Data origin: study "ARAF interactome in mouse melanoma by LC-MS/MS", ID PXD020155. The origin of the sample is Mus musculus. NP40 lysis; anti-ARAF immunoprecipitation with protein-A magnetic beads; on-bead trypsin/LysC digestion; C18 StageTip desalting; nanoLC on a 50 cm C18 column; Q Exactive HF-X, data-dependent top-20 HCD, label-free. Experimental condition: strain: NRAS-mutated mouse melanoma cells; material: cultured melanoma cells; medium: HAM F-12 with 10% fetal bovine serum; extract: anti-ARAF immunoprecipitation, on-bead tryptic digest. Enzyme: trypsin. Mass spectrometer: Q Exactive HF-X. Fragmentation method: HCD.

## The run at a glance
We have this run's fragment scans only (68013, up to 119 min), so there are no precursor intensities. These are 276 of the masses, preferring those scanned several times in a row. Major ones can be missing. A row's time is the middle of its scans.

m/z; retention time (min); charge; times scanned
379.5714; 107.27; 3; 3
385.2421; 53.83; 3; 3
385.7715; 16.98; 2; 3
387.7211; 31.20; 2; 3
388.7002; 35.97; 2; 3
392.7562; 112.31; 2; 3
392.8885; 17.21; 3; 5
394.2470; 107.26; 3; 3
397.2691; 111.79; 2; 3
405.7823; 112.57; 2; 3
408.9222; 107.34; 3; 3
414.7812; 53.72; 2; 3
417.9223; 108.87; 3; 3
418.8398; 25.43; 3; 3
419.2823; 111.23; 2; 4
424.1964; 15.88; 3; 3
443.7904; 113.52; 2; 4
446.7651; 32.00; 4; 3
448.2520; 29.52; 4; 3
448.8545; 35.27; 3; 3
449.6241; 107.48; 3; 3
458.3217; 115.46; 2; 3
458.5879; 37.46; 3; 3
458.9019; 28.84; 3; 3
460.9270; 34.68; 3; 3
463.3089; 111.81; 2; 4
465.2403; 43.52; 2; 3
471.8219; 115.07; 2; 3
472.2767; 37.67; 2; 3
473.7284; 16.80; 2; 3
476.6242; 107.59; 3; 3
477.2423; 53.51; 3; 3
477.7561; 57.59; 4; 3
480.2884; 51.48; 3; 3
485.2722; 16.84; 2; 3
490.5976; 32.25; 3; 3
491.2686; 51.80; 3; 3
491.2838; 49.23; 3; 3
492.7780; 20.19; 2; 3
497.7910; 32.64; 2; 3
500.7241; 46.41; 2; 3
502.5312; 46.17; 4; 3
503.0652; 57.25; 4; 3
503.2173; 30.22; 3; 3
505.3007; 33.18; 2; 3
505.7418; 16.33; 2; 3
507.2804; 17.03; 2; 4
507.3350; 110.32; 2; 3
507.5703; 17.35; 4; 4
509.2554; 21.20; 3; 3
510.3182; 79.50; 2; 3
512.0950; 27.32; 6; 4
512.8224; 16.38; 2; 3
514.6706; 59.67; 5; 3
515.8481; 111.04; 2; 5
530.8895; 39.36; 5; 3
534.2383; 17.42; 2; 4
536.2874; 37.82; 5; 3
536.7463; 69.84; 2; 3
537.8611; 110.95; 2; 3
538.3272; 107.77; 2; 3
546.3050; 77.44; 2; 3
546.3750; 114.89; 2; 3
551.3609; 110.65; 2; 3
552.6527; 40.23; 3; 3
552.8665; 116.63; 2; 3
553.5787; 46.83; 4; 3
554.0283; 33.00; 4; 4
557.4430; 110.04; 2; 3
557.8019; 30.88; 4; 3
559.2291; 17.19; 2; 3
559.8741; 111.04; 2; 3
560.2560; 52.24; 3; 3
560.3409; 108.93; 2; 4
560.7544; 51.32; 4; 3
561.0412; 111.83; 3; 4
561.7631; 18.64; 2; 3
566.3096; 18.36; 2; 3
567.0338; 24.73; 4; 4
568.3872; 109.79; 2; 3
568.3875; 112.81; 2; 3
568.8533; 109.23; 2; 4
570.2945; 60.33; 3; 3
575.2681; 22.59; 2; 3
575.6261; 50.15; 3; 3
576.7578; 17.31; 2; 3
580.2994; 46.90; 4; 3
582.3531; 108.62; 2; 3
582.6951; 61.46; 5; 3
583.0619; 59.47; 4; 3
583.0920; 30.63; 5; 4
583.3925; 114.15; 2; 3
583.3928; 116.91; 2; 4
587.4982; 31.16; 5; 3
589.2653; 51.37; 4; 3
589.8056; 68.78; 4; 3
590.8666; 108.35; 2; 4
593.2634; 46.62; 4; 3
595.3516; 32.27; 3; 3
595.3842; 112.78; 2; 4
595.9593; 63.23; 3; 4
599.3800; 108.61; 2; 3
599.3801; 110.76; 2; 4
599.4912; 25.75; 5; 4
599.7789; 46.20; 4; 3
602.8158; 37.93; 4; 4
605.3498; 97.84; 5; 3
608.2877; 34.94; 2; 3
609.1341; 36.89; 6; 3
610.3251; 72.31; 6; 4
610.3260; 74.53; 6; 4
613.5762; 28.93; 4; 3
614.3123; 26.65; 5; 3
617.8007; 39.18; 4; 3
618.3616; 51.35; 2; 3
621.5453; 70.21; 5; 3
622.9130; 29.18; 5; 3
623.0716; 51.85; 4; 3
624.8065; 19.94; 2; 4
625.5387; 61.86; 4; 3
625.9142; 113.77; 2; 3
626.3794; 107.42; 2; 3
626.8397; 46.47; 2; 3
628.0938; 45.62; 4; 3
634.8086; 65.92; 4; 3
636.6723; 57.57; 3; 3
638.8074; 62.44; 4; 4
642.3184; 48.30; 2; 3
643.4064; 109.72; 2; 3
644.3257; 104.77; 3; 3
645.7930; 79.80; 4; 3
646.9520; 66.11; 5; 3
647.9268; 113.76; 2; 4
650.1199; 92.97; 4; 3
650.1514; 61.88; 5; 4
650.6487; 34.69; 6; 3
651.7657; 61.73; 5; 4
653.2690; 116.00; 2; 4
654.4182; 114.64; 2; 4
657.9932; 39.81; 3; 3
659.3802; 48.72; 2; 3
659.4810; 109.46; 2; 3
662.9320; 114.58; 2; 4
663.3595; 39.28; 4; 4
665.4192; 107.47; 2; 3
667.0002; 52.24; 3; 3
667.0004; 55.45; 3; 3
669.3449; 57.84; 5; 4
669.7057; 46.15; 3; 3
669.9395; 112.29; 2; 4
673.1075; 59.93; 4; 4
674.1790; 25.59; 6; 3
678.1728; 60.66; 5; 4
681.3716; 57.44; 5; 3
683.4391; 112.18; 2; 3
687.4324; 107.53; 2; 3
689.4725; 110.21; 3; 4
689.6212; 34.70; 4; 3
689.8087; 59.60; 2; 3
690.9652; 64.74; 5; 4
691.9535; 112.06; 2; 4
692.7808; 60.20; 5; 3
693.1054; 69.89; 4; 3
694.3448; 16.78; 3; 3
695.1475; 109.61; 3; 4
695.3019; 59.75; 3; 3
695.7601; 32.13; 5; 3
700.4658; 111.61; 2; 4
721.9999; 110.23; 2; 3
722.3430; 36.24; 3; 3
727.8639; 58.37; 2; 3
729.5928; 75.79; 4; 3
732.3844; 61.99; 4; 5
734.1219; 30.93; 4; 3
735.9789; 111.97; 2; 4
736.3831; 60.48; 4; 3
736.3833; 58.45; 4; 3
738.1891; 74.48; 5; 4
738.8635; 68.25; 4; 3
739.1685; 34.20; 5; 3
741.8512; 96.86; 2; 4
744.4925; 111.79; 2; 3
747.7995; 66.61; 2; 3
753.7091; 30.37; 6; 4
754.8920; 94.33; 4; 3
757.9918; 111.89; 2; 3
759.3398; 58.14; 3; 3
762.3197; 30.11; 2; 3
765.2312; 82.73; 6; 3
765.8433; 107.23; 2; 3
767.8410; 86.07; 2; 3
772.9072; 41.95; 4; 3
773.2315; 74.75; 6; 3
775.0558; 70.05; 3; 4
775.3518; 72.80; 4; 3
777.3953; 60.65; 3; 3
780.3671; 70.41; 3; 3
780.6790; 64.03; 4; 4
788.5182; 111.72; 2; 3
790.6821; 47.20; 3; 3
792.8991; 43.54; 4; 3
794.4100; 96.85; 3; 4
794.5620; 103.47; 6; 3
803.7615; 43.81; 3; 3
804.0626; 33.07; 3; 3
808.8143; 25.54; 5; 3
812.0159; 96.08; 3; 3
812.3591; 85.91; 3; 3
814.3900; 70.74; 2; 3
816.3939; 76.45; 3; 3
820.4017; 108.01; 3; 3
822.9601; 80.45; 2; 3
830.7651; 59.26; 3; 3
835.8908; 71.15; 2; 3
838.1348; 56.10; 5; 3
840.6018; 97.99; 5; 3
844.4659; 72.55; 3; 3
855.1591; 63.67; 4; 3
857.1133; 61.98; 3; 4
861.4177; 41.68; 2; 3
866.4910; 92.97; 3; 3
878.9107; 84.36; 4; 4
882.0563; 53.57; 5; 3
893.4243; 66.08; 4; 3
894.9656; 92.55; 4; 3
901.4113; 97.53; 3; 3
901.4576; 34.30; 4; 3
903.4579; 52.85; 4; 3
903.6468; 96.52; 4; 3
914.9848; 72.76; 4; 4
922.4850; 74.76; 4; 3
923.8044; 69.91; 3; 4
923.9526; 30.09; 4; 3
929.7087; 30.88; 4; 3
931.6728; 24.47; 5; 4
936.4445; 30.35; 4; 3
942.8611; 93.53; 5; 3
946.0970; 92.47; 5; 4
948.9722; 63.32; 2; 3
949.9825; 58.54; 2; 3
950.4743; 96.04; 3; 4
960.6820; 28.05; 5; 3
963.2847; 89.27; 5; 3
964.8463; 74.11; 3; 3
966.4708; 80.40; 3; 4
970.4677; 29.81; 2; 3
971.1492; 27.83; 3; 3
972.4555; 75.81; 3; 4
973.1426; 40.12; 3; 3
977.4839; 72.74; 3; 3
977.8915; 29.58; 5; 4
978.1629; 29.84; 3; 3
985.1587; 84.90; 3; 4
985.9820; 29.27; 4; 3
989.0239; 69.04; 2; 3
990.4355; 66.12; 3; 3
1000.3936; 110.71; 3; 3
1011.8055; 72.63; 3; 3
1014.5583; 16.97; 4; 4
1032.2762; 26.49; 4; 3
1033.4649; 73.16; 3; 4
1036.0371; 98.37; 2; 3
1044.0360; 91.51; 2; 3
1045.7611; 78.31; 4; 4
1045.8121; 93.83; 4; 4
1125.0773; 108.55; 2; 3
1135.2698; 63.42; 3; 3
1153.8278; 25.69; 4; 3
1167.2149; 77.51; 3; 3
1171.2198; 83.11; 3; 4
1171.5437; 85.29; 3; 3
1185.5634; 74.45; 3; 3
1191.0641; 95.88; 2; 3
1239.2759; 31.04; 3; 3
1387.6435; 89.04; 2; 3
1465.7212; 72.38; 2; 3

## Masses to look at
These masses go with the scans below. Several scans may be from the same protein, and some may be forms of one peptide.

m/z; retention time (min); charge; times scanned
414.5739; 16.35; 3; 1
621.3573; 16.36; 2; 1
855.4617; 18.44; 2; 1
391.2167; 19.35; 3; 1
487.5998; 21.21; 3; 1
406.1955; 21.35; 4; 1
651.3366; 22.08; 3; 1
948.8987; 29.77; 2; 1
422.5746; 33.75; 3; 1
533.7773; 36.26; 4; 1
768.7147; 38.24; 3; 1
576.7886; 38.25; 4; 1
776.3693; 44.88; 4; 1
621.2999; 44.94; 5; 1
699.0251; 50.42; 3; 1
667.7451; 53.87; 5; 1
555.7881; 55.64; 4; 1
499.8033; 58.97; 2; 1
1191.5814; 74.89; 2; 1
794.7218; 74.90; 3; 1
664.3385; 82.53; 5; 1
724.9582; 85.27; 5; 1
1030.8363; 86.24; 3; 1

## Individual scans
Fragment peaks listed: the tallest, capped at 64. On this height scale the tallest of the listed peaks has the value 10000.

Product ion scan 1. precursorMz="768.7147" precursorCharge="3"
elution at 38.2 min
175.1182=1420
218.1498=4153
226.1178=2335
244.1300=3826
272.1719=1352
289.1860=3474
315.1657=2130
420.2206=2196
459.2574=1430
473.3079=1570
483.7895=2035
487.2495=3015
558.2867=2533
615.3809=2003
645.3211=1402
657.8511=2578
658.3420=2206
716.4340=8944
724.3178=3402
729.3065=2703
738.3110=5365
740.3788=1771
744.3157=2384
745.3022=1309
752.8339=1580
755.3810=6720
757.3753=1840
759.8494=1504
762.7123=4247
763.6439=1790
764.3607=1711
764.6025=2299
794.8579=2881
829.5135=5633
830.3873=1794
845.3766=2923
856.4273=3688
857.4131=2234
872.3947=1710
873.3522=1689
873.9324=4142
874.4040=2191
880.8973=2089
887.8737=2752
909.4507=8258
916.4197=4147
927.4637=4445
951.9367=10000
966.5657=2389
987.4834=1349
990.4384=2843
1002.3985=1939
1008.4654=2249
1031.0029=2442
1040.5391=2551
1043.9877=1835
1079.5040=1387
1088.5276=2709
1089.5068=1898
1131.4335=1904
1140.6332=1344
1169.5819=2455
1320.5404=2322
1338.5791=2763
What each peak is: 218.1498: y2 +AK, 289.1860: y3 +A, 473.3079: y5 +AL, 615.3809: y7 +AA, 716.4340: y8 +T, 829.5135: y9 +I, 966.5657: y10 +H, 483.7895: y10++, 1140.6332: y12 +SS, 657.8511: y14++ +SS, 873.9324: y18++, 909.4507: y19++ +A, 987.4834: y21++ +GV, 1031.0029: y22++ +S, 1088.5276: y23++ +D, 244.1300: b2 +KD, 487.2495: b5 +SGV, 558.2867: b6 +A, 645.3211: b7 +S, 990.4384: b10 +TED, 1338.5791: b14, 738.3110: b15++ +H, 794.8579: b16++ +I, 845.3766: b17++ +T, 880.8973: b18++ +A, 916.4197: b19++ +A, 951.9367: b20++ +A, 1008.4654: b21++ +L, 1043.9877: b22++ +A, 1079.5040: b23++ +A, 226.1178: b2-H2O, 857.4131: b9-H2O, 1320.5404: b14-H2O, 729.3065: b15-H2O++, 872.3947: b18-NH3++, 459.2574: a5, 762.7123: parent-H2O+++, 315.1657: internal-SGVA
Peptide: KDSGVASTEDSSSSHITAAALAAK (confident)

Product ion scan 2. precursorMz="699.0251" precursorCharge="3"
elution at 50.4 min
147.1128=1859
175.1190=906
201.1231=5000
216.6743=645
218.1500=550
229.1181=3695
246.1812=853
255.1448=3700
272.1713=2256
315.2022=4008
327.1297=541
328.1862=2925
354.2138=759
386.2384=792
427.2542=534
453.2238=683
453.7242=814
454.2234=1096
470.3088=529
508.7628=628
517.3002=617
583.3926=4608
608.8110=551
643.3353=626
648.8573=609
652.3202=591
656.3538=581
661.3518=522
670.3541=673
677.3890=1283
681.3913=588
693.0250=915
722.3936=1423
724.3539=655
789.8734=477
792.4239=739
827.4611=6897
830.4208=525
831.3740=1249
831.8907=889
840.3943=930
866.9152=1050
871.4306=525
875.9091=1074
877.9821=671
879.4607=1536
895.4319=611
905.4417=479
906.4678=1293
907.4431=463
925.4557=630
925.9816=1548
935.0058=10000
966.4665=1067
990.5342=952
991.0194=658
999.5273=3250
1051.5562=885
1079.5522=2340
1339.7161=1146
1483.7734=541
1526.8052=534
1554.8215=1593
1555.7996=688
What each peak is: 147.1128: y1 +K, 246.1812: y2 +V, 792.4239: y8, 879.4607: y9 +S, 508.7628: y10++ +H, 895.4319: b7, 966.4665: b8 +A, 1079.5522: b9 +L, 608.8110: b10++ +H, 652.3202: b11++ +S, 724.3539: b13++ +SG, 789.8734: b14++ +M, 840.3943: b15++ +T, 875.9091: b16++ +A, 925.4557: b17++ +V, 831.8907: b15-NH3++, 866.9152: b16-H2O++, 1051.5562: a9, 693.0250: parent-H2O+++
Peptide: FYRAEVEALHSSGMTAVVK (confident)

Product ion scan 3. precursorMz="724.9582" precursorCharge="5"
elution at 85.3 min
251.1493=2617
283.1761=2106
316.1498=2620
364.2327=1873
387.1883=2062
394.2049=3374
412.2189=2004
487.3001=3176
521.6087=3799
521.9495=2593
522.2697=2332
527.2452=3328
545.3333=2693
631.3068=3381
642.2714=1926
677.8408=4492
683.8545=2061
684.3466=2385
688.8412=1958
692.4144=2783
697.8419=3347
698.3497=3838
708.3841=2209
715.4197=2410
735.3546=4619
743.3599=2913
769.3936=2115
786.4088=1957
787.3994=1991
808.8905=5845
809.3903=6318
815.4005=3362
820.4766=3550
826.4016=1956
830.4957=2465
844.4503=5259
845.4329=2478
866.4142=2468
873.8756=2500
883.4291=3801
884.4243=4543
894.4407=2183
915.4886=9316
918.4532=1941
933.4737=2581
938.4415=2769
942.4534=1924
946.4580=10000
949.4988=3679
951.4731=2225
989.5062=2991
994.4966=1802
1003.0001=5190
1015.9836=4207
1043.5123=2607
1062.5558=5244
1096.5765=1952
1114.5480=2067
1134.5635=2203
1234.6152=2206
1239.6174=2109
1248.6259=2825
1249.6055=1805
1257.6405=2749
What each peak is: 545.3333: y4, 692.4144: y5 +F, 820.4766: y6 +Q, 949.4988: y7 +E, 1096.5765: y8 +F, 677.8408: y11++ +SGN, 735.3546: y12++ +D, 808.8905: y13++ +F, 951.4731: y16++ +DGI, 1015.9836: y17++ +E, 815.4005: b6, 1043.5123: b8 +LD, 1257.6405: b10 +LT, 697.8419: b11++ +H, 946.4580: b16++, 631.3068: b16+++, 1003.0001: b17++ +I, 942.4534: y16-H2O++, 1239.6174: b10-H2O, 688.8412: b11-H2O++, 787.3994: b13-NH3++, 994.4966: b17-NH3++, 698.3497: b11++ 13C, 809.3903: y13++ 13C
Peptide: STWRFHLDLTHPVEDGIFDSGNFEQFLREK (confident)

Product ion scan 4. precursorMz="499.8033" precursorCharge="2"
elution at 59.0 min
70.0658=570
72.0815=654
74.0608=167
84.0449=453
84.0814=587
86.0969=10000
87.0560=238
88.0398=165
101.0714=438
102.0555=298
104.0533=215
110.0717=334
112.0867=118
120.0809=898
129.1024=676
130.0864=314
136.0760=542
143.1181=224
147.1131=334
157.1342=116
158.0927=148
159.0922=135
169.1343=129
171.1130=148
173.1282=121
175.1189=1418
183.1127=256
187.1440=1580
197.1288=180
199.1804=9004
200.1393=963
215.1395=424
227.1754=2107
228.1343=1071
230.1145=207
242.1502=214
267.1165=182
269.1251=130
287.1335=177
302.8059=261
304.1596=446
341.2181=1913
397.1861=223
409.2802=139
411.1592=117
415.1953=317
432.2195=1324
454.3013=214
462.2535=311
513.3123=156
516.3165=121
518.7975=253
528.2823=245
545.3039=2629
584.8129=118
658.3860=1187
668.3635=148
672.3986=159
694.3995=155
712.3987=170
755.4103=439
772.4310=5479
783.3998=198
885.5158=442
What each peak is: 175.1189: y1 +R, 304.1596: y2 +E, 432.2195: y3 +Q, 545.3039: y4 +L, 658.3860: y5 +L, 772.4310: y6 +N, 885.5158: y7 +I, 227.1754: b2 +LI, 341.2181: b3 +N, 454.3013: b4 +L, 158.0927: y1-NH3, 287.1335: y2-NH3, 415.1953: y3-NH3, 528.2823: y4-NH3, 755.4103: y6-NH3, 199.1804: a2, 200.1393: internal-IN-CO, 228.1343: internal-IN, 242.1502: internal-LQ, 84.0449: imm. E-H2O, 86.0969: imm. L/I, 87.0560: imm. N, 101.0714: imm. Q, 102.0555: imm. E, 112.0867: imm. R-NH3
Peptide: LINLLQER (confident)

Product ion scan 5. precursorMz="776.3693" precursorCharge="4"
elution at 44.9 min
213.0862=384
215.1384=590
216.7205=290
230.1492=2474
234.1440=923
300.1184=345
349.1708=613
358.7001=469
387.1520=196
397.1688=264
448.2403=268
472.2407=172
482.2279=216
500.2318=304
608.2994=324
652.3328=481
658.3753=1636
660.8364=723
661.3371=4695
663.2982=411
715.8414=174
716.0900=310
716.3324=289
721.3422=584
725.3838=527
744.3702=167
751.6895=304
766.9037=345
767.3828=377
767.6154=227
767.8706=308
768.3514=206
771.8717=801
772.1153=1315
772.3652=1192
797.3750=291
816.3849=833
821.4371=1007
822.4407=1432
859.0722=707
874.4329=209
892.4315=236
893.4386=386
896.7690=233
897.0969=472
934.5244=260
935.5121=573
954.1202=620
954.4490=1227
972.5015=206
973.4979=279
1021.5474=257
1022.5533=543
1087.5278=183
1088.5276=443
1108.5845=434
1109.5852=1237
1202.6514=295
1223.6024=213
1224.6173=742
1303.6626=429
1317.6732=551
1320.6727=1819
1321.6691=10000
What each peak is: 358.7001: y6++, 608.2994: y11++, 721.3422: y13++ +PE, 751.6895: y20+++, 797.3750: y21+++ +H, 816.3849: y22+++ +G, 859.0722: y23+++ +Q, 896.7690: y24+++ +I, 954.1202: y26+++ +GD, 715.8414: y26++++, 397.1688: b4-H2O, 215.1384: a2, 771.8717: parent-H2O++++, 772.1153: parent-NH3++++, 716.0900: y26++++ 13C, 772.3652: parent-NH3++++ 13C, 897.0969: y24+++ 13C, 954.4490: y26+++ 13C
Peptide: ELGDIQGHSRPVNEEPEPSEADAAGRWR (probable)
Probably co-isolated: TKPDSSIYPLVDSK (2+, m/z 775.41): 230.1492: b2, 234.1440: y2, 349.1708: y3, 448.2403: y4, 658.3753: y6, 821.4371: y7, 934.5244: y8, 1108.5845: y10, 1320.6727: y12

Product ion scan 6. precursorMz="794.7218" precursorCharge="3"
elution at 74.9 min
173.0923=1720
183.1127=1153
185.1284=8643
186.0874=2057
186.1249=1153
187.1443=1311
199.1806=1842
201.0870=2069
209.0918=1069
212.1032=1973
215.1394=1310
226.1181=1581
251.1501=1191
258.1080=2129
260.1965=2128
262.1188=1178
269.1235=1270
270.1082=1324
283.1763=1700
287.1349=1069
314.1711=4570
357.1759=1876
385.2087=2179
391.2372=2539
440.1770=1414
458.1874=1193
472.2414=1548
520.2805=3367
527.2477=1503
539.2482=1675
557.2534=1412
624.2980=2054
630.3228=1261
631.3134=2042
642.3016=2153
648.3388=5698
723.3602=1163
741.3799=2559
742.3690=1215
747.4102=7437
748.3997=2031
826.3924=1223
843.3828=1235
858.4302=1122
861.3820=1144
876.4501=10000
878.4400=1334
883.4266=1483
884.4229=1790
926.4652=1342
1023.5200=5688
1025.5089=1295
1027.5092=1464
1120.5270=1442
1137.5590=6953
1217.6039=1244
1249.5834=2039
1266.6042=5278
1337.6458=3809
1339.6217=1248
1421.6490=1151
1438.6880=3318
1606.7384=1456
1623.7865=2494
What each peak is: 260.1965: y2 +LK, 391.2372: y3 +M, 520.2805: y4 +E, 648.3388: y5 +Q, 747.4102: y6 +V, 876.4501: y7 +E, 1023.5200: y8 +F, 1137.5590: y9 +N, 1266.6042: y10 +E, 1337.6458: y11 +A, 1438.6880: y12 +T, 185.1284: b2 +AI, 314.1711: b3 +E, 385.2087: b4 +A, 472.2414: b5 +S, 630.3228: y5-H2O, 631.3134: y5-NH3, 1120.5270: y9-NH3, 1249.5834: y10-NH3, 1606.7384: y14-NH3, 741.3799: b8-H2O, 926.4652: b10-H2O, 1027.5092: b11-H2O, 173.0923: internal-TA, 186.0874: internal-GQ, 201.0870: internal-EA, 258.1080: internal-QE, 262.1188: internal-NF, 269.1235: internal-GQT-H2O, 287.1349: internal-GQT, 357.1759: internal-EVQ
Peptide: AIEASSTVGQTAENFEVQEMLK (confident)

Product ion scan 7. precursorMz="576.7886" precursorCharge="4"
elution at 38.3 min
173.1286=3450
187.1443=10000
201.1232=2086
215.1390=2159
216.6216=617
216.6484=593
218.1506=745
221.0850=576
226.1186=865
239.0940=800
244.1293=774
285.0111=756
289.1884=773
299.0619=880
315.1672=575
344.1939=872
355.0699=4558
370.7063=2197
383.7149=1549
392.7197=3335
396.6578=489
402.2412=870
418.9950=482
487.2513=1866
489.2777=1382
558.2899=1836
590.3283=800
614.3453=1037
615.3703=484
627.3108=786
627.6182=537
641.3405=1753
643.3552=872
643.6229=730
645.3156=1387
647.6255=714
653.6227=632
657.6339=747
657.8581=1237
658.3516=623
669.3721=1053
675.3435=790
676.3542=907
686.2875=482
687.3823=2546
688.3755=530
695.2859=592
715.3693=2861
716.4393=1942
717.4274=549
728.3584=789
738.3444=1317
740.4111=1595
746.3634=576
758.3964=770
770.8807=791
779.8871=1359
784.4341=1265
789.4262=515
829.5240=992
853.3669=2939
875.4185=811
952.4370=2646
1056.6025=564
The same neutral mass as scan 1, at another charge and at about the same time. Recurring here: scan 1's b6, b7, y2, y3, y7, y8, y9 and y14++.
What each peak is: 218.1506: y2 +AK, 289.1884: y3 +A, 615.3703: y7, 716.4393: y8 +T, 829.5240: y9 +I, 614.3453: y13++, 657.8581: y14++ +S, 715.3693: y15++ +D, 779.8871: y16++ +E, 244.1293: b2 +KD, 487.2513: b5 +SGV, 558.2899: b6 +A, 645.3156: b7 +S, 746.3634: b8 +T, 875.4185: b9 +E, 201.1232: y2-NH3, 770.8807: y16-H2O++, 226.1186: b2-H2O, 627.3108: b7-H2O, 728.3584: b8-H2O, 315.1672: internal-SGVA
Peptide: KDSGVASTEDSSSSHITAAALAAK (confident)

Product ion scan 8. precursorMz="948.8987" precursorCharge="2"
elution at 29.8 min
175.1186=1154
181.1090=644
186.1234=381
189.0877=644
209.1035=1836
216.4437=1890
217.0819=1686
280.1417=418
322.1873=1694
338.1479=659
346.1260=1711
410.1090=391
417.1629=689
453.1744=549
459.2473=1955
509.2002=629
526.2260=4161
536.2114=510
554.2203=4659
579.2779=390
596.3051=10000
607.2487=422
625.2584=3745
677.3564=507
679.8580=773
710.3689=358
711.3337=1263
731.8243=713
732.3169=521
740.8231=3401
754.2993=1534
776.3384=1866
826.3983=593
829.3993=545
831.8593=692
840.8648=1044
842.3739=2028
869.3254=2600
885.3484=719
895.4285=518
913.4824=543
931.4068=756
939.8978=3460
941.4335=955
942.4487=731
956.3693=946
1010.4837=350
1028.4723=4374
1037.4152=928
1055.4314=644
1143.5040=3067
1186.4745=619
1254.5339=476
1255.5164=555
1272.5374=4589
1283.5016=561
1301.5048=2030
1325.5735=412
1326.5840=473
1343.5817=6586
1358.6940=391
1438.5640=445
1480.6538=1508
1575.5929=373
What each peak is: 175.1186: y1 +R, 322.1873: y2 +F, 459.2473: y3 +H, 596.3051: y4 +H, 711.3337: y5 +D, 842.3739: y6 +M, 941.4335: y7 +V, 1028.4723: y8 +S, 1143.5040: y9 +D, 1272.5374: y10 +E, 1343.5817: y11 +A, 1480.6538: y12 +H, 740.8231: y12++, 776.3384: y13++ +A, 840.8648: y14++ +E, 217.0819: b2 +SE, 346.1260: b3 +E, 417.1629: b4 +A, 554.2203: b5 +H, 625.2584: b6 +A, 754.2993: b7 +E, 869.3254: b8 +D, 956.3693: b9 +S, 1055.4314: b10 +V, 1186.4745: b11 +M, 1301.5048: b12 +D, 1438.5640: b13 +H, 1575.5929: b14 +H, 579.2779: y4-NH3, 1254.5339: y10-H2O, 1255.5164: y10-NH3, 1325.5735: y11-H2O, 731.8243: y12-H2O++, 732.3169: y12-NH3++, 831.8593: y14-H2O++, 536.2114: b5-H2O, 607.2487: b6-H2O, 1037.4152: b10-H2O, 1283.5016: b12-H2O, 189.0877: a2, 526.2260: a5, 939.8978: parent-H2O++, 181.1090: internal-AH-CO, 209.1035: internal-AH, 280.1417: internal-AHA, 338.1479: internal-EAH, 453.1744: internal-HAED, 1326.5840: y11-H2O 13C
Peptide: SEEAHAEDSVMDHHFR (confident)

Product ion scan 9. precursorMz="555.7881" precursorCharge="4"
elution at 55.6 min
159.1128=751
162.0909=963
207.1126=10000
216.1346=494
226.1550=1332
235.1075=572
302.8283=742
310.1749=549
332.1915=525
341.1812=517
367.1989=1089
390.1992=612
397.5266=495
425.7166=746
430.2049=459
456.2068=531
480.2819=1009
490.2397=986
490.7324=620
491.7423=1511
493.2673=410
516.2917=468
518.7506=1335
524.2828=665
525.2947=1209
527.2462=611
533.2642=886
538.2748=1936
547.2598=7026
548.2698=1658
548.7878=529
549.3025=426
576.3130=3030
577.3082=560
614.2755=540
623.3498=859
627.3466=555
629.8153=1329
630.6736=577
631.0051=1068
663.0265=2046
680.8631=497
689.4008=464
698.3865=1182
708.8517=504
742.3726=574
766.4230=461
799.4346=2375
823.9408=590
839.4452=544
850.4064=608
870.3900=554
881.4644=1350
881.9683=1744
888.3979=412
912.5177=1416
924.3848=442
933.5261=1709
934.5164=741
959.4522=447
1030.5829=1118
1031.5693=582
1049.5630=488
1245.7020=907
What each peak is: 332.1915: y3 +GQK, 576.3130: y5 +PF, 689.4008: y6 +L, 933.5261: y8 +PF, 1030.5829: y9 +P, 390.1992: b7++, 425.7166: b8++ +A, 490.2397: b9++ +E, 518.7506: b10++ +G, 547.2598: b11++ +G, 397.5266: b12+++ +P
Peptide: HNRSNIGAEGGPPPFLPFGQK (confident)
Probably co-isolated: SFPKDDASKPVHLTAFLGYK (4+, m/z 556.05): 235.1075: b2, 310.1749: y2, 367.1989: y3, 480.2819: y4, 627.3466: y5, 698.3865: y6, 799.4346: y7, 912.5177: y8, 1245.7020: y11

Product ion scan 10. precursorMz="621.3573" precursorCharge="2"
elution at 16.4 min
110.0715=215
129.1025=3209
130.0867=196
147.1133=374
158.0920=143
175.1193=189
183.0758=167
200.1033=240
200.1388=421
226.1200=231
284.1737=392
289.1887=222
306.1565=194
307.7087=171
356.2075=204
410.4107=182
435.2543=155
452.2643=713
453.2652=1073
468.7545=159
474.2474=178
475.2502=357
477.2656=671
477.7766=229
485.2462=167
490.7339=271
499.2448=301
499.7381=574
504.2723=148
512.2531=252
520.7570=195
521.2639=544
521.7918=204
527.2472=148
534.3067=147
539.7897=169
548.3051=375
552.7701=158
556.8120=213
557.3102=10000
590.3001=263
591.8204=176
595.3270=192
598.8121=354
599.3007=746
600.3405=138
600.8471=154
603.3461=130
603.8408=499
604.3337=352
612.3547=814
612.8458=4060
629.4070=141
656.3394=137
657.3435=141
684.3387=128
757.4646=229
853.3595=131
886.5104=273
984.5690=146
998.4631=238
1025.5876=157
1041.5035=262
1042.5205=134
What each peak is: 147.1133: y1 +K, 289.1887: y3 +AA, 629.4070: y6 +AIR, 757.4646: y7 +Q, 886.5104: y8 +E, 200.1033: b2 +AQ, 356.2075: b3 +R, 485.2462: b4 +E, 684.3387: b6 +QA, 477.2656: b8++ +IR, 548.3051: b10++ +AA, 129.1025: y1-H2O, 130.0867: y1-NH3, 200.1388: y2-H2O, 435.2543: y8-NH3++, 1025.5876: y9-NH3, 183.0758: b2-NH3, 468.7545: b8-NH3++, 504.2723: b9-NH3++, 539.7897: b10-NH3++, 612.3547: parent-H2O++, 612.8458: parent-NH3++
Peptide: AQREQAIRAAK (confident)

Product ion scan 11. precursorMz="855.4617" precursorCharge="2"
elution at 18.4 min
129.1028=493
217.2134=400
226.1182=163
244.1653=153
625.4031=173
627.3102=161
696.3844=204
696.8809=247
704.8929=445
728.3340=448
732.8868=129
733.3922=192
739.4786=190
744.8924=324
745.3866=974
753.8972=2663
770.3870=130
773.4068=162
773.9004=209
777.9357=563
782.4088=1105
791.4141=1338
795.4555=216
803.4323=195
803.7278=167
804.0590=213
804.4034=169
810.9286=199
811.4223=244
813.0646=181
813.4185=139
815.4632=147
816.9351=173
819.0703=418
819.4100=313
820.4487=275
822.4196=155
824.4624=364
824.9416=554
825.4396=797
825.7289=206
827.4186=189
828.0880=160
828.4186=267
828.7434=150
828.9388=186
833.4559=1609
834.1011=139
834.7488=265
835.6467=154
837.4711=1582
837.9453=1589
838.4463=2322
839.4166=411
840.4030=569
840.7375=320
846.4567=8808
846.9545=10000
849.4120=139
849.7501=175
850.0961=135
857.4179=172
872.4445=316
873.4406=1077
What each peak is: 745.3866: y7, 873.4406: y8 +Q, 625.4031: b5, 837.4711: b7 +PD, 696.3844: b12++, 753.8972: b13++ +D, 782.4088: b14++ +G, 129.1028: y1-H2O, 820.4487: b7-NH3, 744.8924: b13-H2O++, 773.4068: b14-H2O++, 773.9004: b14-NH3++, 846.4567: parent-H2O++, 846.9545: parent-NH3++, 696.8809: b12++ 13C
Peptide: RVGRRPDQQLQGDGK (probable)

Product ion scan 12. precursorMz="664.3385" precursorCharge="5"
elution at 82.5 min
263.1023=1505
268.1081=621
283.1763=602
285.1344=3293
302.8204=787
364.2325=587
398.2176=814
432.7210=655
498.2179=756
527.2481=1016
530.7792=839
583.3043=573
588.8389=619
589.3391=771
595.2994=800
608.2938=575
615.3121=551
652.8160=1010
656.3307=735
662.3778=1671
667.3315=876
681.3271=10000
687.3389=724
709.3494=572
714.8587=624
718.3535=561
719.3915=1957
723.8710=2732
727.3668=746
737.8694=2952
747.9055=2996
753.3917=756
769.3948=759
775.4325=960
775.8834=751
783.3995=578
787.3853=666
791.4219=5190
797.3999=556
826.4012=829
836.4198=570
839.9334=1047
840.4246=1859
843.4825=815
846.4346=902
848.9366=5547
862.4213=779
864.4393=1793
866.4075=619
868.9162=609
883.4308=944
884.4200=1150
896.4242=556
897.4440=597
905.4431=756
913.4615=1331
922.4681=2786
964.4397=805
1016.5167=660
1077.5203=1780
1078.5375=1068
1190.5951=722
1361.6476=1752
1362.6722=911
What each peak is: 588.8389: y9++, 662.3778: y10++ +F, 719.3915: y11++ +N, 747.9055: y12++ +G, 791.4219: y13++ +S, 848.9366: y14++ +D, 922.4681: y15++ +F, 615.3121: y15+++, 285.1344: b2 +FH, 398.2176: b3 +L, 864.4393: b7, 432.7210: b7++, 530.7792: b9++ +PV, 595.2994: b10++ +E, 652.8160: b11++ +D, 1361.6476: b12 +G, 681.3271: b12++, 737.8694: b13++ +I, 868.9162: b15++ +FD, 839.9334: y14-H2O++, 840.4246: y14-NH3++, 913.4615: y15-H2O++, 263.1023: internal-FD, 498.2179: internal-PVEDG, 589.3391: y9++ 13C
Peptide: FHLDLTHPVEDGIFDSGNFEQFLREKVK (confident)

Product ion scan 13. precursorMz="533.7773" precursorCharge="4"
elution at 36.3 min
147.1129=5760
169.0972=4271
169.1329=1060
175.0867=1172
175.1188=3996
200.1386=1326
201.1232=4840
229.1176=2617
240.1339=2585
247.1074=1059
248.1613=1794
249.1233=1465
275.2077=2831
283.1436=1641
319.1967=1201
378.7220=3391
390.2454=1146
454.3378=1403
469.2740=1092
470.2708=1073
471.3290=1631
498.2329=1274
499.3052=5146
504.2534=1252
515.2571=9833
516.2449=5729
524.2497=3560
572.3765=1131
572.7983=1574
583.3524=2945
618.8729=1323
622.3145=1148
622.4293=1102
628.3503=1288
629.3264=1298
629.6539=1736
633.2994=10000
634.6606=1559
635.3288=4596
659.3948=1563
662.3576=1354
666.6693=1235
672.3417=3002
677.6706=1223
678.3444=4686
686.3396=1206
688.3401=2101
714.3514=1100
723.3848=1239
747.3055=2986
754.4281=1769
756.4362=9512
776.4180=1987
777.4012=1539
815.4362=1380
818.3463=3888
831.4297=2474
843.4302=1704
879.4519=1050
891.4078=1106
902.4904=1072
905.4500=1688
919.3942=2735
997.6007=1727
What each peak is: 147.1129: y1 +K, 275.2077: y2 +K, 662.3576: y5 +GQW[Oxidation], 777.4012: y6 +D, 905.4500: y8 +GA, 635.3288: y16+++, 229.1176: b2 +VE, 678.3444: b12++, 201.1232: a2
Peptide: VEFNIRKPNEGADGQW[Oxidation]KK (unlikely)

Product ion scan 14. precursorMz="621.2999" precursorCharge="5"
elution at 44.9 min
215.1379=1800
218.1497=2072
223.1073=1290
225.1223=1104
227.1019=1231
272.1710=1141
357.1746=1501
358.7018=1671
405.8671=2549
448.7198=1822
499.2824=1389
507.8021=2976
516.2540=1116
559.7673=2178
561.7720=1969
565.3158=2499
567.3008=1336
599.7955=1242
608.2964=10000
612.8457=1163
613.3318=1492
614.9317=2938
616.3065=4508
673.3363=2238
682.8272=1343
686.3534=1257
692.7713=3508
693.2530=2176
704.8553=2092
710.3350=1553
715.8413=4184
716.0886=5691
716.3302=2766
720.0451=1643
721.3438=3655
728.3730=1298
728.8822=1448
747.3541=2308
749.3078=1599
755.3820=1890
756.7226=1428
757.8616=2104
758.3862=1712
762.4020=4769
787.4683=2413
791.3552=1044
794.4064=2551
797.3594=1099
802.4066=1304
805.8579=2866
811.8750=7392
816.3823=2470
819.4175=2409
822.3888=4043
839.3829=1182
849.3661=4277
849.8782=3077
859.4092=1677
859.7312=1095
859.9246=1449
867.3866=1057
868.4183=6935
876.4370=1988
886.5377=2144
Same neutral mass as scan 5, in a different charge state and at about the same time. Recurring here: scan 5's y6++, y11++, y13++ and y22+++.
What each peak is: 358.7018: y6++, 516.2540: y9++ +EAD, 559.7673: y10++ +S, 608.2964: y11++ +P, 405.8671: y11+++, 721.3438: y13++ +PE, 816.3823: y22+++, 225.1223: b2-H2O, 822.3888: b15-H2O++, 215.1379: a2, 357.1746: internal-DIQ
Peptide: ELGDIQGHSRPVNEEPEPSEADAAGRWR (possible)

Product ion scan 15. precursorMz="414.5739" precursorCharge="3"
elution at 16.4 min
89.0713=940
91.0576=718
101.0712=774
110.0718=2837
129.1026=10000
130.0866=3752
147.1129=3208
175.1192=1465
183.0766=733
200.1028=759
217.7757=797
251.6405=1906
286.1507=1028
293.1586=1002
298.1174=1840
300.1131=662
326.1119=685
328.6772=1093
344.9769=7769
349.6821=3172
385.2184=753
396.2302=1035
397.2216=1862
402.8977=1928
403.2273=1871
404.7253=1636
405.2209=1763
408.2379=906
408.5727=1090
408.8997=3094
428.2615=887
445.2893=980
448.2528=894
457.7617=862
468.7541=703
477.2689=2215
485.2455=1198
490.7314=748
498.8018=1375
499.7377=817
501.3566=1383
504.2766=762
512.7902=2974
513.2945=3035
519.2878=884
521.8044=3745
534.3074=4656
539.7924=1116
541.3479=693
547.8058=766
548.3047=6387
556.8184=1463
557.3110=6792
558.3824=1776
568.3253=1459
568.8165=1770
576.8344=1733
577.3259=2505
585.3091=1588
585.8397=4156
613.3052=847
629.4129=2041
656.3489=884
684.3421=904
Same neutral mass as scan 10, in a different charge state and at about the same time. The peaks in common include scan 10's b2, b4, b6, b8++, b10++, y1 and y6.
What each peak is: 147.1129: y1 +K, 445.2893: y4 +RAA, 629.4129: y6 +AI, 521.8044: y9++ +REQ, 585.8397: y10++ +Q, 200.1028: b2 +AQ, 485.2455: b4 +RE, 613.3052: b5 +Q, 684.3421: b6 +A, 477.2689: b8++ +IR, 512.7902: b9++ +A, 548.3047: b10++ +A, 129.1026: y1-H2O, 130.0866: y1-NH3, 428.2615: y4-NH3, 541.3479: y5-NH3, 513.2945: y9-NH3++, 576.8344: y10-H2O++, 577.3259: y10-NH3++, 183.0766: b2-NH3, 468.7541: b8-NH3++, 504.2766: b9-NH3++, 539.7924: b10-NH3++, 585.3091: a5, 656.3489: a6, 408.5727: parent-H2O+++, 408.8997: parent-NH3+++, 286.1507: internal-RE, 101.0712: imm. Q
Peptide: AQREQAIRAAK (confident)

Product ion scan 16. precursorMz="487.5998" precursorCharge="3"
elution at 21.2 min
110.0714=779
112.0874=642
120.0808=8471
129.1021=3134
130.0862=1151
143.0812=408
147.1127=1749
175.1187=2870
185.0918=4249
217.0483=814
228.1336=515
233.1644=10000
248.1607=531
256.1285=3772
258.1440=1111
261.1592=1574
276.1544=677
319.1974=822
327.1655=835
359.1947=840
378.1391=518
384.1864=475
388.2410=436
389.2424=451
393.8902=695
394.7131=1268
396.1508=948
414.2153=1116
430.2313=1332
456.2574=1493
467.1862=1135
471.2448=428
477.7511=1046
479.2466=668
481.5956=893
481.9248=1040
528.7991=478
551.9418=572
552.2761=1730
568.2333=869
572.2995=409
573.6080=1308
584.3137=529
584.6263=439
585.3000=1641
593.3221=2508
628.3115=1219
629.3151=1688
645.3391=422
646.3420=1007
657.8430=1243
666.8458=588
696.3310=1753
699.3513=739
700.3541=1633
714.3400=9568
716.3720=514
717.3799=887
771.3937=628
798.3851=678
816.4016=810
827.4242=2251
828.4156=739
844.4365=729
What each peak is: 147.1127: y1 +K, 276.1544: y2 +E, 528.7991: b8++, 593.3221: b9++ +E, 657.8430: b10++ +E, 129.1021: y1-H2O, 130.0862: y1-NH3, 258.1440: y2-H2O, 700.3541: b5-H2O, 584.3137: b9-H2O++, 481.5956: parent-H2O+++, 481.9248: parent-NH3+++, 112.0874: imm. R-NH3, 120.0808: imm. F
Peptide: ERRFEKPLEEK (probable)

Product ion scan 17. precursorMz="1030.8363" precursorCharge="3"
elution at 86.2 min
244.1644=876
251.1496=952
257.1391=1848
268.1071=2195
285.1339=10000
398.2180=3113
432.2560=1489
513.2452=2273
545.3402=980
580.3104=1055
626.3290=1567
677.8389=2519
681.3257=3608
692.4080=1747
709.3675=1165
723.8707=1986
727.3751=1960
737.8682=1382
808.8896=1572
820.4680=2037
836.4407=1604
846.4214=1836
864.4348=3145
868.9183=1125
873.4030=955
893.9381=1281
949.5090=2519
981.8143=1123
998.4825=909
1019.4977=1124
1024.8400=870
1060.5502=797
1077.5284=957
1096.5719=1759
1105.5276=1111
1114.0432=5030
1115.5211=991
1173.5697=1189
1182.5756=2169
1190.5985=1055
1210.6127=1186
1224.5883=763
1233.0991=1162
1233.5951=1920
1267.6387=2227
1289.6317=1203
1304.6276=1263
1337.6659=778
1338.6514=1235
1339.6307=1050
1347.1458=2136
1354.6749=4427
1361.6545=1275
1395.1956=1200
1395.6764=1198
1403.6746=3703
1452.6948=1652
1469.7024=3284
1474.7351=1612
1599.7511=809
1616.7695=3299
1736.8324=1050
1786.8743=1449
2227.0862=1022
Relative to scan 12, the neutral mass is about 227.17 Da lighter. The peaks in common include scan 12's b2, b3, b7, b12, b12++, b13++ and b15++. Shifted by that mass, divided by the ion's charge: scan 12's y13++ to 677.8389 (y11++ here), y15++ to 808.8896 (y13++ here).
What each peak is: 432.2560: y3 +REK, 545.3402: y4 +L, 692.4080: y5 +F, 820.4680: y6 +Q, 949.5090: y7 +E, 1096.5719: y8 +F, 1210.6127: y9 +N, 1267.6387: y10 +G, 1354.6749: y11 +S, 677.8389: y11++, 1469.7024: y12 +D, 1616.7695: y13 +F, 808.8896: y13++, 1786.8743: y15 +GI, 893.9381: y15++, 2227.0862: y19, 1114.0432: y19++, 1182.5756: y20++ +H, 1233.0991: y21++ +T, 1289.6317: y22++ +L, 1347.1458: y23++ +D, 1403.6746: y24++ +L, 981.8143: y25+++ +H, 285.1339: b2 +FH, 398.2180: b3 +L, 513.2452: b4 +D, 626.3290: b5 +L, 727.3751: b6 +T, 864.4348: b7 +H, 1060.5502: b9 +PV, 1304.6276: b11 +ED, 1361.6545: b12 +G, 681.3257: b12++, 1474.7351: b13 +I, 737.8682: b13++, 1736.8324: b15 +FD, 868.9183: b15++, 1599.7511: y13-NH3, 1105.5276: y19-NH3++, 1173.5697: y20-H2O++, 1224.5883: y21-NH3++, 709.3675: b6-H2O, 846.4214: b7-H2O, 257.1391: a2, 836.4407: a7, 1024.8400: parent-H2O+++, 251.1496: internal-HL, 1233.5951: y21++ 13C
Peptide: FHLDLTHPVEDGIFDSGNFEQFLREK (confident)

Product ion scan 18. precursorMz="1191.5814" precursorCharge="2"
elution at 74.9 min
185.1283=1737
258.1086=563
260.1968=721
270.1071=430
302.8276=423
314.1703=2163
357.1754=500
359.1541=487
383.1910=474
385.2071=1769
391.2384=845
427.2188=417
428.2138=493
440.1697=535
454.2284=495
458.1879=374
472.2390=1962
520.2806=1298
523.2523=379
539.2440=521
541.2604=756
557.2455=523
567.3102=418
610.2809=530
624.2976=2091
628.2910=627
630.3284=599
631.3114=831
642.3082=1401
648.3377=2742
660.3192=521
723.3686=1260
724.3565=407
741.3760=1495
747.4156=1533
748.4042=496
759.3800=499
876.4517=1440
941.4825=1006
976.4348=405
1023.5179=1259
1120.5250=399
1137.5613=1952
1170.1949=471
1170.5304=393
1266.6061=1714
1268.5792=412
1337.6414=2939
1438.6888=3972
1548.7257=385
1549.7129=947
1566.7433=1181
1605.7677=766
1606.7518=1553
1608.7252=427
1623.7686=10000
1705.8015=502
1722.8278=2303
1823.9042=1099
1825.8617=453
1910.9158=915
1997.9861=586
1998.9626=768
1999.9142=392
The same neutral mass as scan 6, at another charge and at about the same time. The peaks in common include scan 6's y5, y6, y7, y8, y9, y10, y11 and y12.
What each peak is: 260.1968: y2 +LK, 391.2384: y3 +M, 520.2806: y4 +E, 648.3377: y5 +Q, 747.4156: y6 +V, 876.4517: y7 +E, 1023.5179: y8 +F, 1137.5613: y9 +N, 1266.6061: y10 +E, 1337.6414: y11 +A, 1438.6888: y12 +T, 1566.7433: y13 +Q, 1623.7686: y14 +G, 1722.8278: y15 +V, 1823.9042: y16 +T, 1910.9158: y17 +S, 185.1283: b2 +AI, 314.1703: b3 +E, 385.2071: b4 +A, 472.2390: b5 +S, 660.3192: b7 +ST, 759.3800: b8 +V, 630.3284: y5-H2O, 631.3114: y5-NH3, 1120.5250: y9-NH3, 1548.7257: y13-H2O, 1549.7129: y13-NH3, 1605.7677: y14-H2O, 1606.7518: y14-NH3, 1705.8015: y15-NH3, 454.2284: b5-H2O, 541.2604: b6-H2O, 642.3082: b7-H2O, 741.3760: b8-H2O, 258.1086: internal-QE, 357.1754: internal-EVQ
Peptide: AIEASSTVGQTAENFEVQEMLK (confident)

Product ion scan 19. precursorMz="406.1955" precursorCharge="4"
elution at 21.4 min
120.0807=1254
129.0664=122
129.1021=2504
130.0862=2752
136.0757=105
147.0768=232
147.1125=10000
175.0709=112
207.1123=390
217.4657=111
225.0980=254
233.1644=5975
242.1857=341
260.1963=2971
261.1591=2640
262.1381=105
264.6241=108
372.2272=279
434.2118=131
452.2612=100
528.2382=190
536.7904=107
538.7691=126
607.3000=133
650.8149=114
What each peak is: 147.1125: y1 +K, 262.1381: y2 +D, 528.2382: y4 +HE, 264.6241: y4++, 538.7691: y9++, 607.3000: y10++ +H, 650.8149: y11++ +S, 434.2118: y11+++, 175.0709: b2 +SS, 129.1021: y1-H2O, 130.0862: y1-NH3, 147.0768: a2, 225.0980: internal-SH, 242.1857: internal-LK, 120.0807: imm. F, 136.0757: imm. Y
Peptide: SSFSHYSGLKHEDK (confident)

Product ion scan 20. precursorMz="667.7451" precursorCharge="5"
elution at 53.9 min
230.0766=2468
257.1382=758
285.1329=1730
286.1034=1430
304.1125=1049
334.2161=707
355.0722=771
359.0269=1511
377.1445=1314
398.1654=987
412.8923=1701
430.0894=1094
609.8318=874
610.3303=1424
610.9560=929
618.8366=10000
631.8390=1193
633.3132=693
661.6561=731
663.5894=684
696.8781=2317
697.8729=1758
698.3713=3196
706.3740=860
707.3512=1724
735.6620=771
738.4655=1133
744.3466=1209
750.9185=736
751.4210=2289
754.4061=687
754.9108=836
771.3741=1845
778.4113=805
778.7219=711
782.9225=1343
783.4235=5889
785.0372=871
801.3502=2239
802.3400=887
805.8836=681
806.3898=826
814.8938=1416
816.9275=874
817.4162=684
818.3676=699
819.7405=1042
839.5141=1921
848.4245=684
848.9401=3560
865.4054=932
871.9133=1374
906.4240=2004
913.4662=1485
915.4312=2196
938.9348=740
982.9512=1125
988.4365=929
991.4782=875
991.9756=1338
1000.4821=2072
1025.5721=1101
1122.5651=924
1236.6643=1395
What each peak is: 334.2161: y6++, 738.4655: y7 +A, 839.5141: y8 +T, 1025.5721: y10 +GE, 1236.6643: y12 +PN, 618.8366: y12++, 412.8923: y12+++, 696.8781: y14++ +GV, 285.1329: b2 +HF, 801.3502: b7, 707.3512: b12++, 771.3741: b13++ +Q, 814.8938: b14++ +S, 871.9133: b15++ +N, 915.4312: b16++ +S, 1000.4821: b18++ +LG, 609.8318: y12-H2O++, 610.3303: y12-NH3++, 805.8836: b14-H2O++, 806.3898: b14-NH3++, 906.4240: b16-H2O++, 991.4782: b18-H2O++, 991.9756: b18-NH3++, 257.1382: a2, 398.1654: internal-PNGE
Peptide: HFSVNTDYPRPVQSNSLGVPNGETAPPLKGR (probable)

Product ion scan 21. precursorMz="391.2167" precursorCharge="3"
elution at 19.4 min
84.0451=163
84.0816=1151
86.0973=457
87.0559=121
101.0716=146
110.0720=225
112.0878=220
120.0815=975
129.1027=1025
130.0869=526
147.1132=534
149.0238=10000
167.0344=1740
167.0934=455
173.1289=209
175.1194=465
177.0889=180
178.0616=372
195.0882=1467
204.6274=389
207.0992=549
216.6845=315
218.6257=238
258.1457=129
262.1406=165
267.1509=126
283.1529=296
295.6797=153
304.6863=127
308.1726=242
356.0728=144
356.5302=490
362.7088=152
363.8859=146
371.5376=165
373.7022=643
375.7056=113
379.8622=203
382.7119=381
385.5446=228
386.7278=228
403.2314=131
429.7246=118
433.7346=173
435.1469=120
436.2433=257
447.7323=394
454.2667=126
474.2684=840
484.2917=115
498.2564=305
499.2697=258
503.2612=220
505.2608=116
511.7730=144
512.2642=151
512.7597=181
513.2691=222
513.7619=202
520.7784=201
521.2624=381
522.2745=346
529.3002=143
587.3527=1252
What each peak is: 147.1132: y1 +K, 386.7278: y6++, 529.3002: y8++ +ER, 375.7056: b6++, 513.2691: b8++ +FQ, 129.1027: y1-H2O, 130.0869: y1-NH3, 258.1457: y2-NH3, 87.0559: a1, 385.5446: parent-NH3+++, 84.0451: imm. E-H2O, 84.0816: imm. K-NH3, 101.0716: imm. Q, 112.0878: imm. R-NH3, 120.0815: imm. F
Peptide: NERPPRFQK (probable)

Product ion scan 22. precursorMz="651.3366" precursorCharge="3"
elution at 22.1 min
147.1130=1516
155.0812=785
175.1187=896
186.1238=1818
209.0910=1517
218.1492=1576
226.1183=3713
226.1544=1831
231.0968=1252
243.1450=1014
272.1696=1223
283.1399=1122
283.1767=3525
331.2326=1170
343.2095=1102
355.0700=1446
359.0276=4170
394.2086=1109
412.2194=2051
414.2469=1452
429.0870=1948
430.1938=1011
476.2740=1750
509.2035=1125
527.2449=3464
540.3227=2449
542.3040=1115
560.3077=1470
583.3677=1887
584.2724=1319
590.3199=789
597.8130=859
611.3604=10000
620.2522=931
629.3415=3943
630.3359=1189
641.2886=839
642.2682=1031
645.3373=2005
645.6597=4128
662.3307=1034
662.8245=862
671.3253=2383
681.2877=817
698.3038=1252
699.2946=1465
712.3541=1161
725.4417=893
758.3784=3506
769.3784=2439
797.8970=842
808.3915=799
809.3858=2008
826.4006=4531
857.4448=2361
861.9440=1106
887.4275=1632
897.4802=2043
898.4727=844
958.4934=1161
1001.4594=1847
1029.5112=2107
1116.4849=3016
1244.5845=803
What each peak is: 175.1187: y1 +R, 272.1696: y2 +P, 343.2095: y3 +A, 414.2469: y4 +A, 542.3040: y5 +Q, 629.3415: y6 +S, 758.3784: y7 +E, 887.4275: y8 +E, 1001.4594: y9 +N, 1116.4849: y10 +D, 1244.5845: y11 +K, 671.3253: y12++ +P, 540.3227: b5, 611.3604: b6 +A, 476.2740: b9++ +PKD, 597.8130: b11++ +NE, 662.3307: b12++ +E, 583.3677: a6, 645.3373: parent-H2O+++, 645.6597: parent-NH3+++, 412.2194: internal-APKD
Peptide: VRNVAAPKDNEESQAAPR (confident)

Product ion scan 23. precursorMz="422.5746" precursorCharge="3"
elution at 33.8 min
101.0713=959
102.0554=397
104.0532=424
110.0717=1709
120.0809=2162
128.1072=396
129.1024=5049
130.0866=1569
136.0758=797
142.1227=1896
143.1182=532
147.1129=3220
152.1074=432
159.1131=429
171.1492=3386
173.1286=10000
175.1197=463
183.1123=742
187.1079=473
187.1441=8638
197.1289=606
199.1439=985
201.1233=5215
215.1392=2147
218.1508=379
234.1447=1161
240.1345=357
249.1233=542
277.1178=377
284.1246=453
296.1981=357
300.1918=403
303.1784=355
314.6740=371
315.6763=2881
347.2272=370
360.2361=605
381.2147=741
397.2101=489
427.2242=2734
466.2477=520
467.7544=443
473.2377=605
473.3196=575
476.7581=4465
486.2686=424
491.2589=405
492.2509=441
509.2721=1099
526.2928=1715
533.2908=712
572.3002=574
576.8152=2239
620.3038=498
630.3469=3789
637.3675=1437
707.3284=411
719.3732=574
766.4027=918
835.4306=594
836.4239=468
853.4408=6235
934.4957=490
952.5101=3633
What each peak is: 147.1129: y1 +K, 234.1447: y2 +S, 381.2147: y3 +F, 509.2721: y4 +Q, 637.3675: y5 +K, 766.4027: y6 +E, 853.4408: y7 +S, 427.2242: y7++, 952.5101: y8 +V, 476.7581: y8++, 526.2928: y9++ +V, 576.8152: y10++ +T, 215.1392: b2 +IT, 129.1024: y1-H2O, 130.0866: y1-NH3, 491.2589: y4-H2O, 835.4306: y7-H2O, 934.4957: y8-H2O, 467.7544: y8-H2O++, 197.1289: b2-H2O, 296.1981: b3-H2O, 187.1441: a2, 159.1131: internal-VS-CO, 171.1492: internal-VV-CO, 173.1286: internal-TV-CO, 183.1123: internal-TV-H2O, 187.1079: internal-VS, 199.1439: internal-VV, 201.1233: internal-TV, 300.1918: internal-TVV, 473.2377: internal-SEKQ, 101.0713: imm. Q, 102.0554: imm. E, 120.0809: imm. F
Peptide: ITVVSEKQFSK (confident)

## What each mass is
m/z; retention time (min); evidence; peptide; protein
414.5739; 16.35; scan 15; AQREQAIRAAK; Rpl24
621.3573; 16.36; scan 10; AQREQAIRAAK; Rpl24
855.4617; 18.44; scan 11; RVGRRPDQQLQGDGK; Serbp1
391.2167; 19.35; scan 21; NERPPRFQK; Tdrd3
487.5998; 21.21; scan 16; ERRFEKPLEEK; Serbp1
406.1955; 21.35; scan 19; SSFSHYSGLKHEDK; Serbp1
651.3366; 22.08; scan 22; VRNVAAPKDNEESQAAPR; Tdrd3
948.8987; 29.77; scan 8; SEEAHAEDSVMDHHFR; Serbp1
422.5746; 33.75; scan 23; ITVVSEKQFSK; Rpl22l1
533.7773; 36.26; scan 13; VEFNIRKPNEGADGQW[Oxidation]KK (only a guess); Serbp1, if the peptide is right
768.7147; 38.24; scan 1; KDSGVASTEDSSSSHITAAALAAK; Gphn
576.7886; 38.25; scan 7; KDSGVASTEDSSSSHITAAALAAK; Gphn
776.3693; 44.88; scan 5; ELGDIQGHSRPVNEEPEPSEADAAGRWR; a variant or close relative of Specc1
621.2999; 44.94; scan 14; ELGDIQGHSRPVNEEPEPSEADAAGRWR (uncertain); a variant or close relative of Specc1, if the peptide is right
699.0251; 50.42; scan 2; FYRAEVEALHSSGMTAVVK; Tdrd3
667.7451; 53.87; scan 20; HFSVNTDYPRPVQSNSLGVPNGETAPPLKGR; Tdrd3
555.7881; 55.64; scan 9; HNRSNIGAEGGPPPFLPFGQK; Tdrd3
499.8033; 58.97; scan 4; LINLLQER; Specc1
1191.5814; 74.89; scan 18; AIEASSTVGQTAENFEVQEMLK; Specc1
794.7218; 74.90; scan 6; AIEASSTVGQTAENFEVQEMLK; Specc1
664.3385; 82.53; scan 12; FHLDLTHPVEDGIFDSGNFEQFLREKVK; Rpl22l1
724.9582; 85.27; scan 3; STWRFHLDLTHPVEDGIFDSGNFEQFLREK; Rpl22l1
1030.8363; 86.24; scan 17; FHLDLTHPVEDGIFDSGNFEQFLREK; Rpl22l1

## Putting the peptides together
- Scans 2, 9, 20, 21 and 22: 5 peptides of Tudor domain-containing protein 3 (Tdrd3, Q91W18). These scans cover residues 76-93, 170-190, 423-431, 567-597 and 664-682 of its 743 residues.
- Scans 3, 12, 17 and 23: 4 peptides of Ribosomal protein eL22-like 1 (Rpl22l1, Q9D7S7). These scans cover residues 12-43 and 64-74 of its 122 residues.
- Scans 4, 5, 6 and 18: 3 peptides of Cytospin-B (Specc1, Q5SXY1) or of its close relatives. Scan 14 may belong here too.
- Scans 8, 11, 16 and 19: 4 peptides of SERPINE1 mRNA-binding protein 1 (Serbp1, Q9CY58). These scans cover residues 108-122, 135-145, 202-215 and 329-344 of its 407 residues. Scan 13 may belong here too.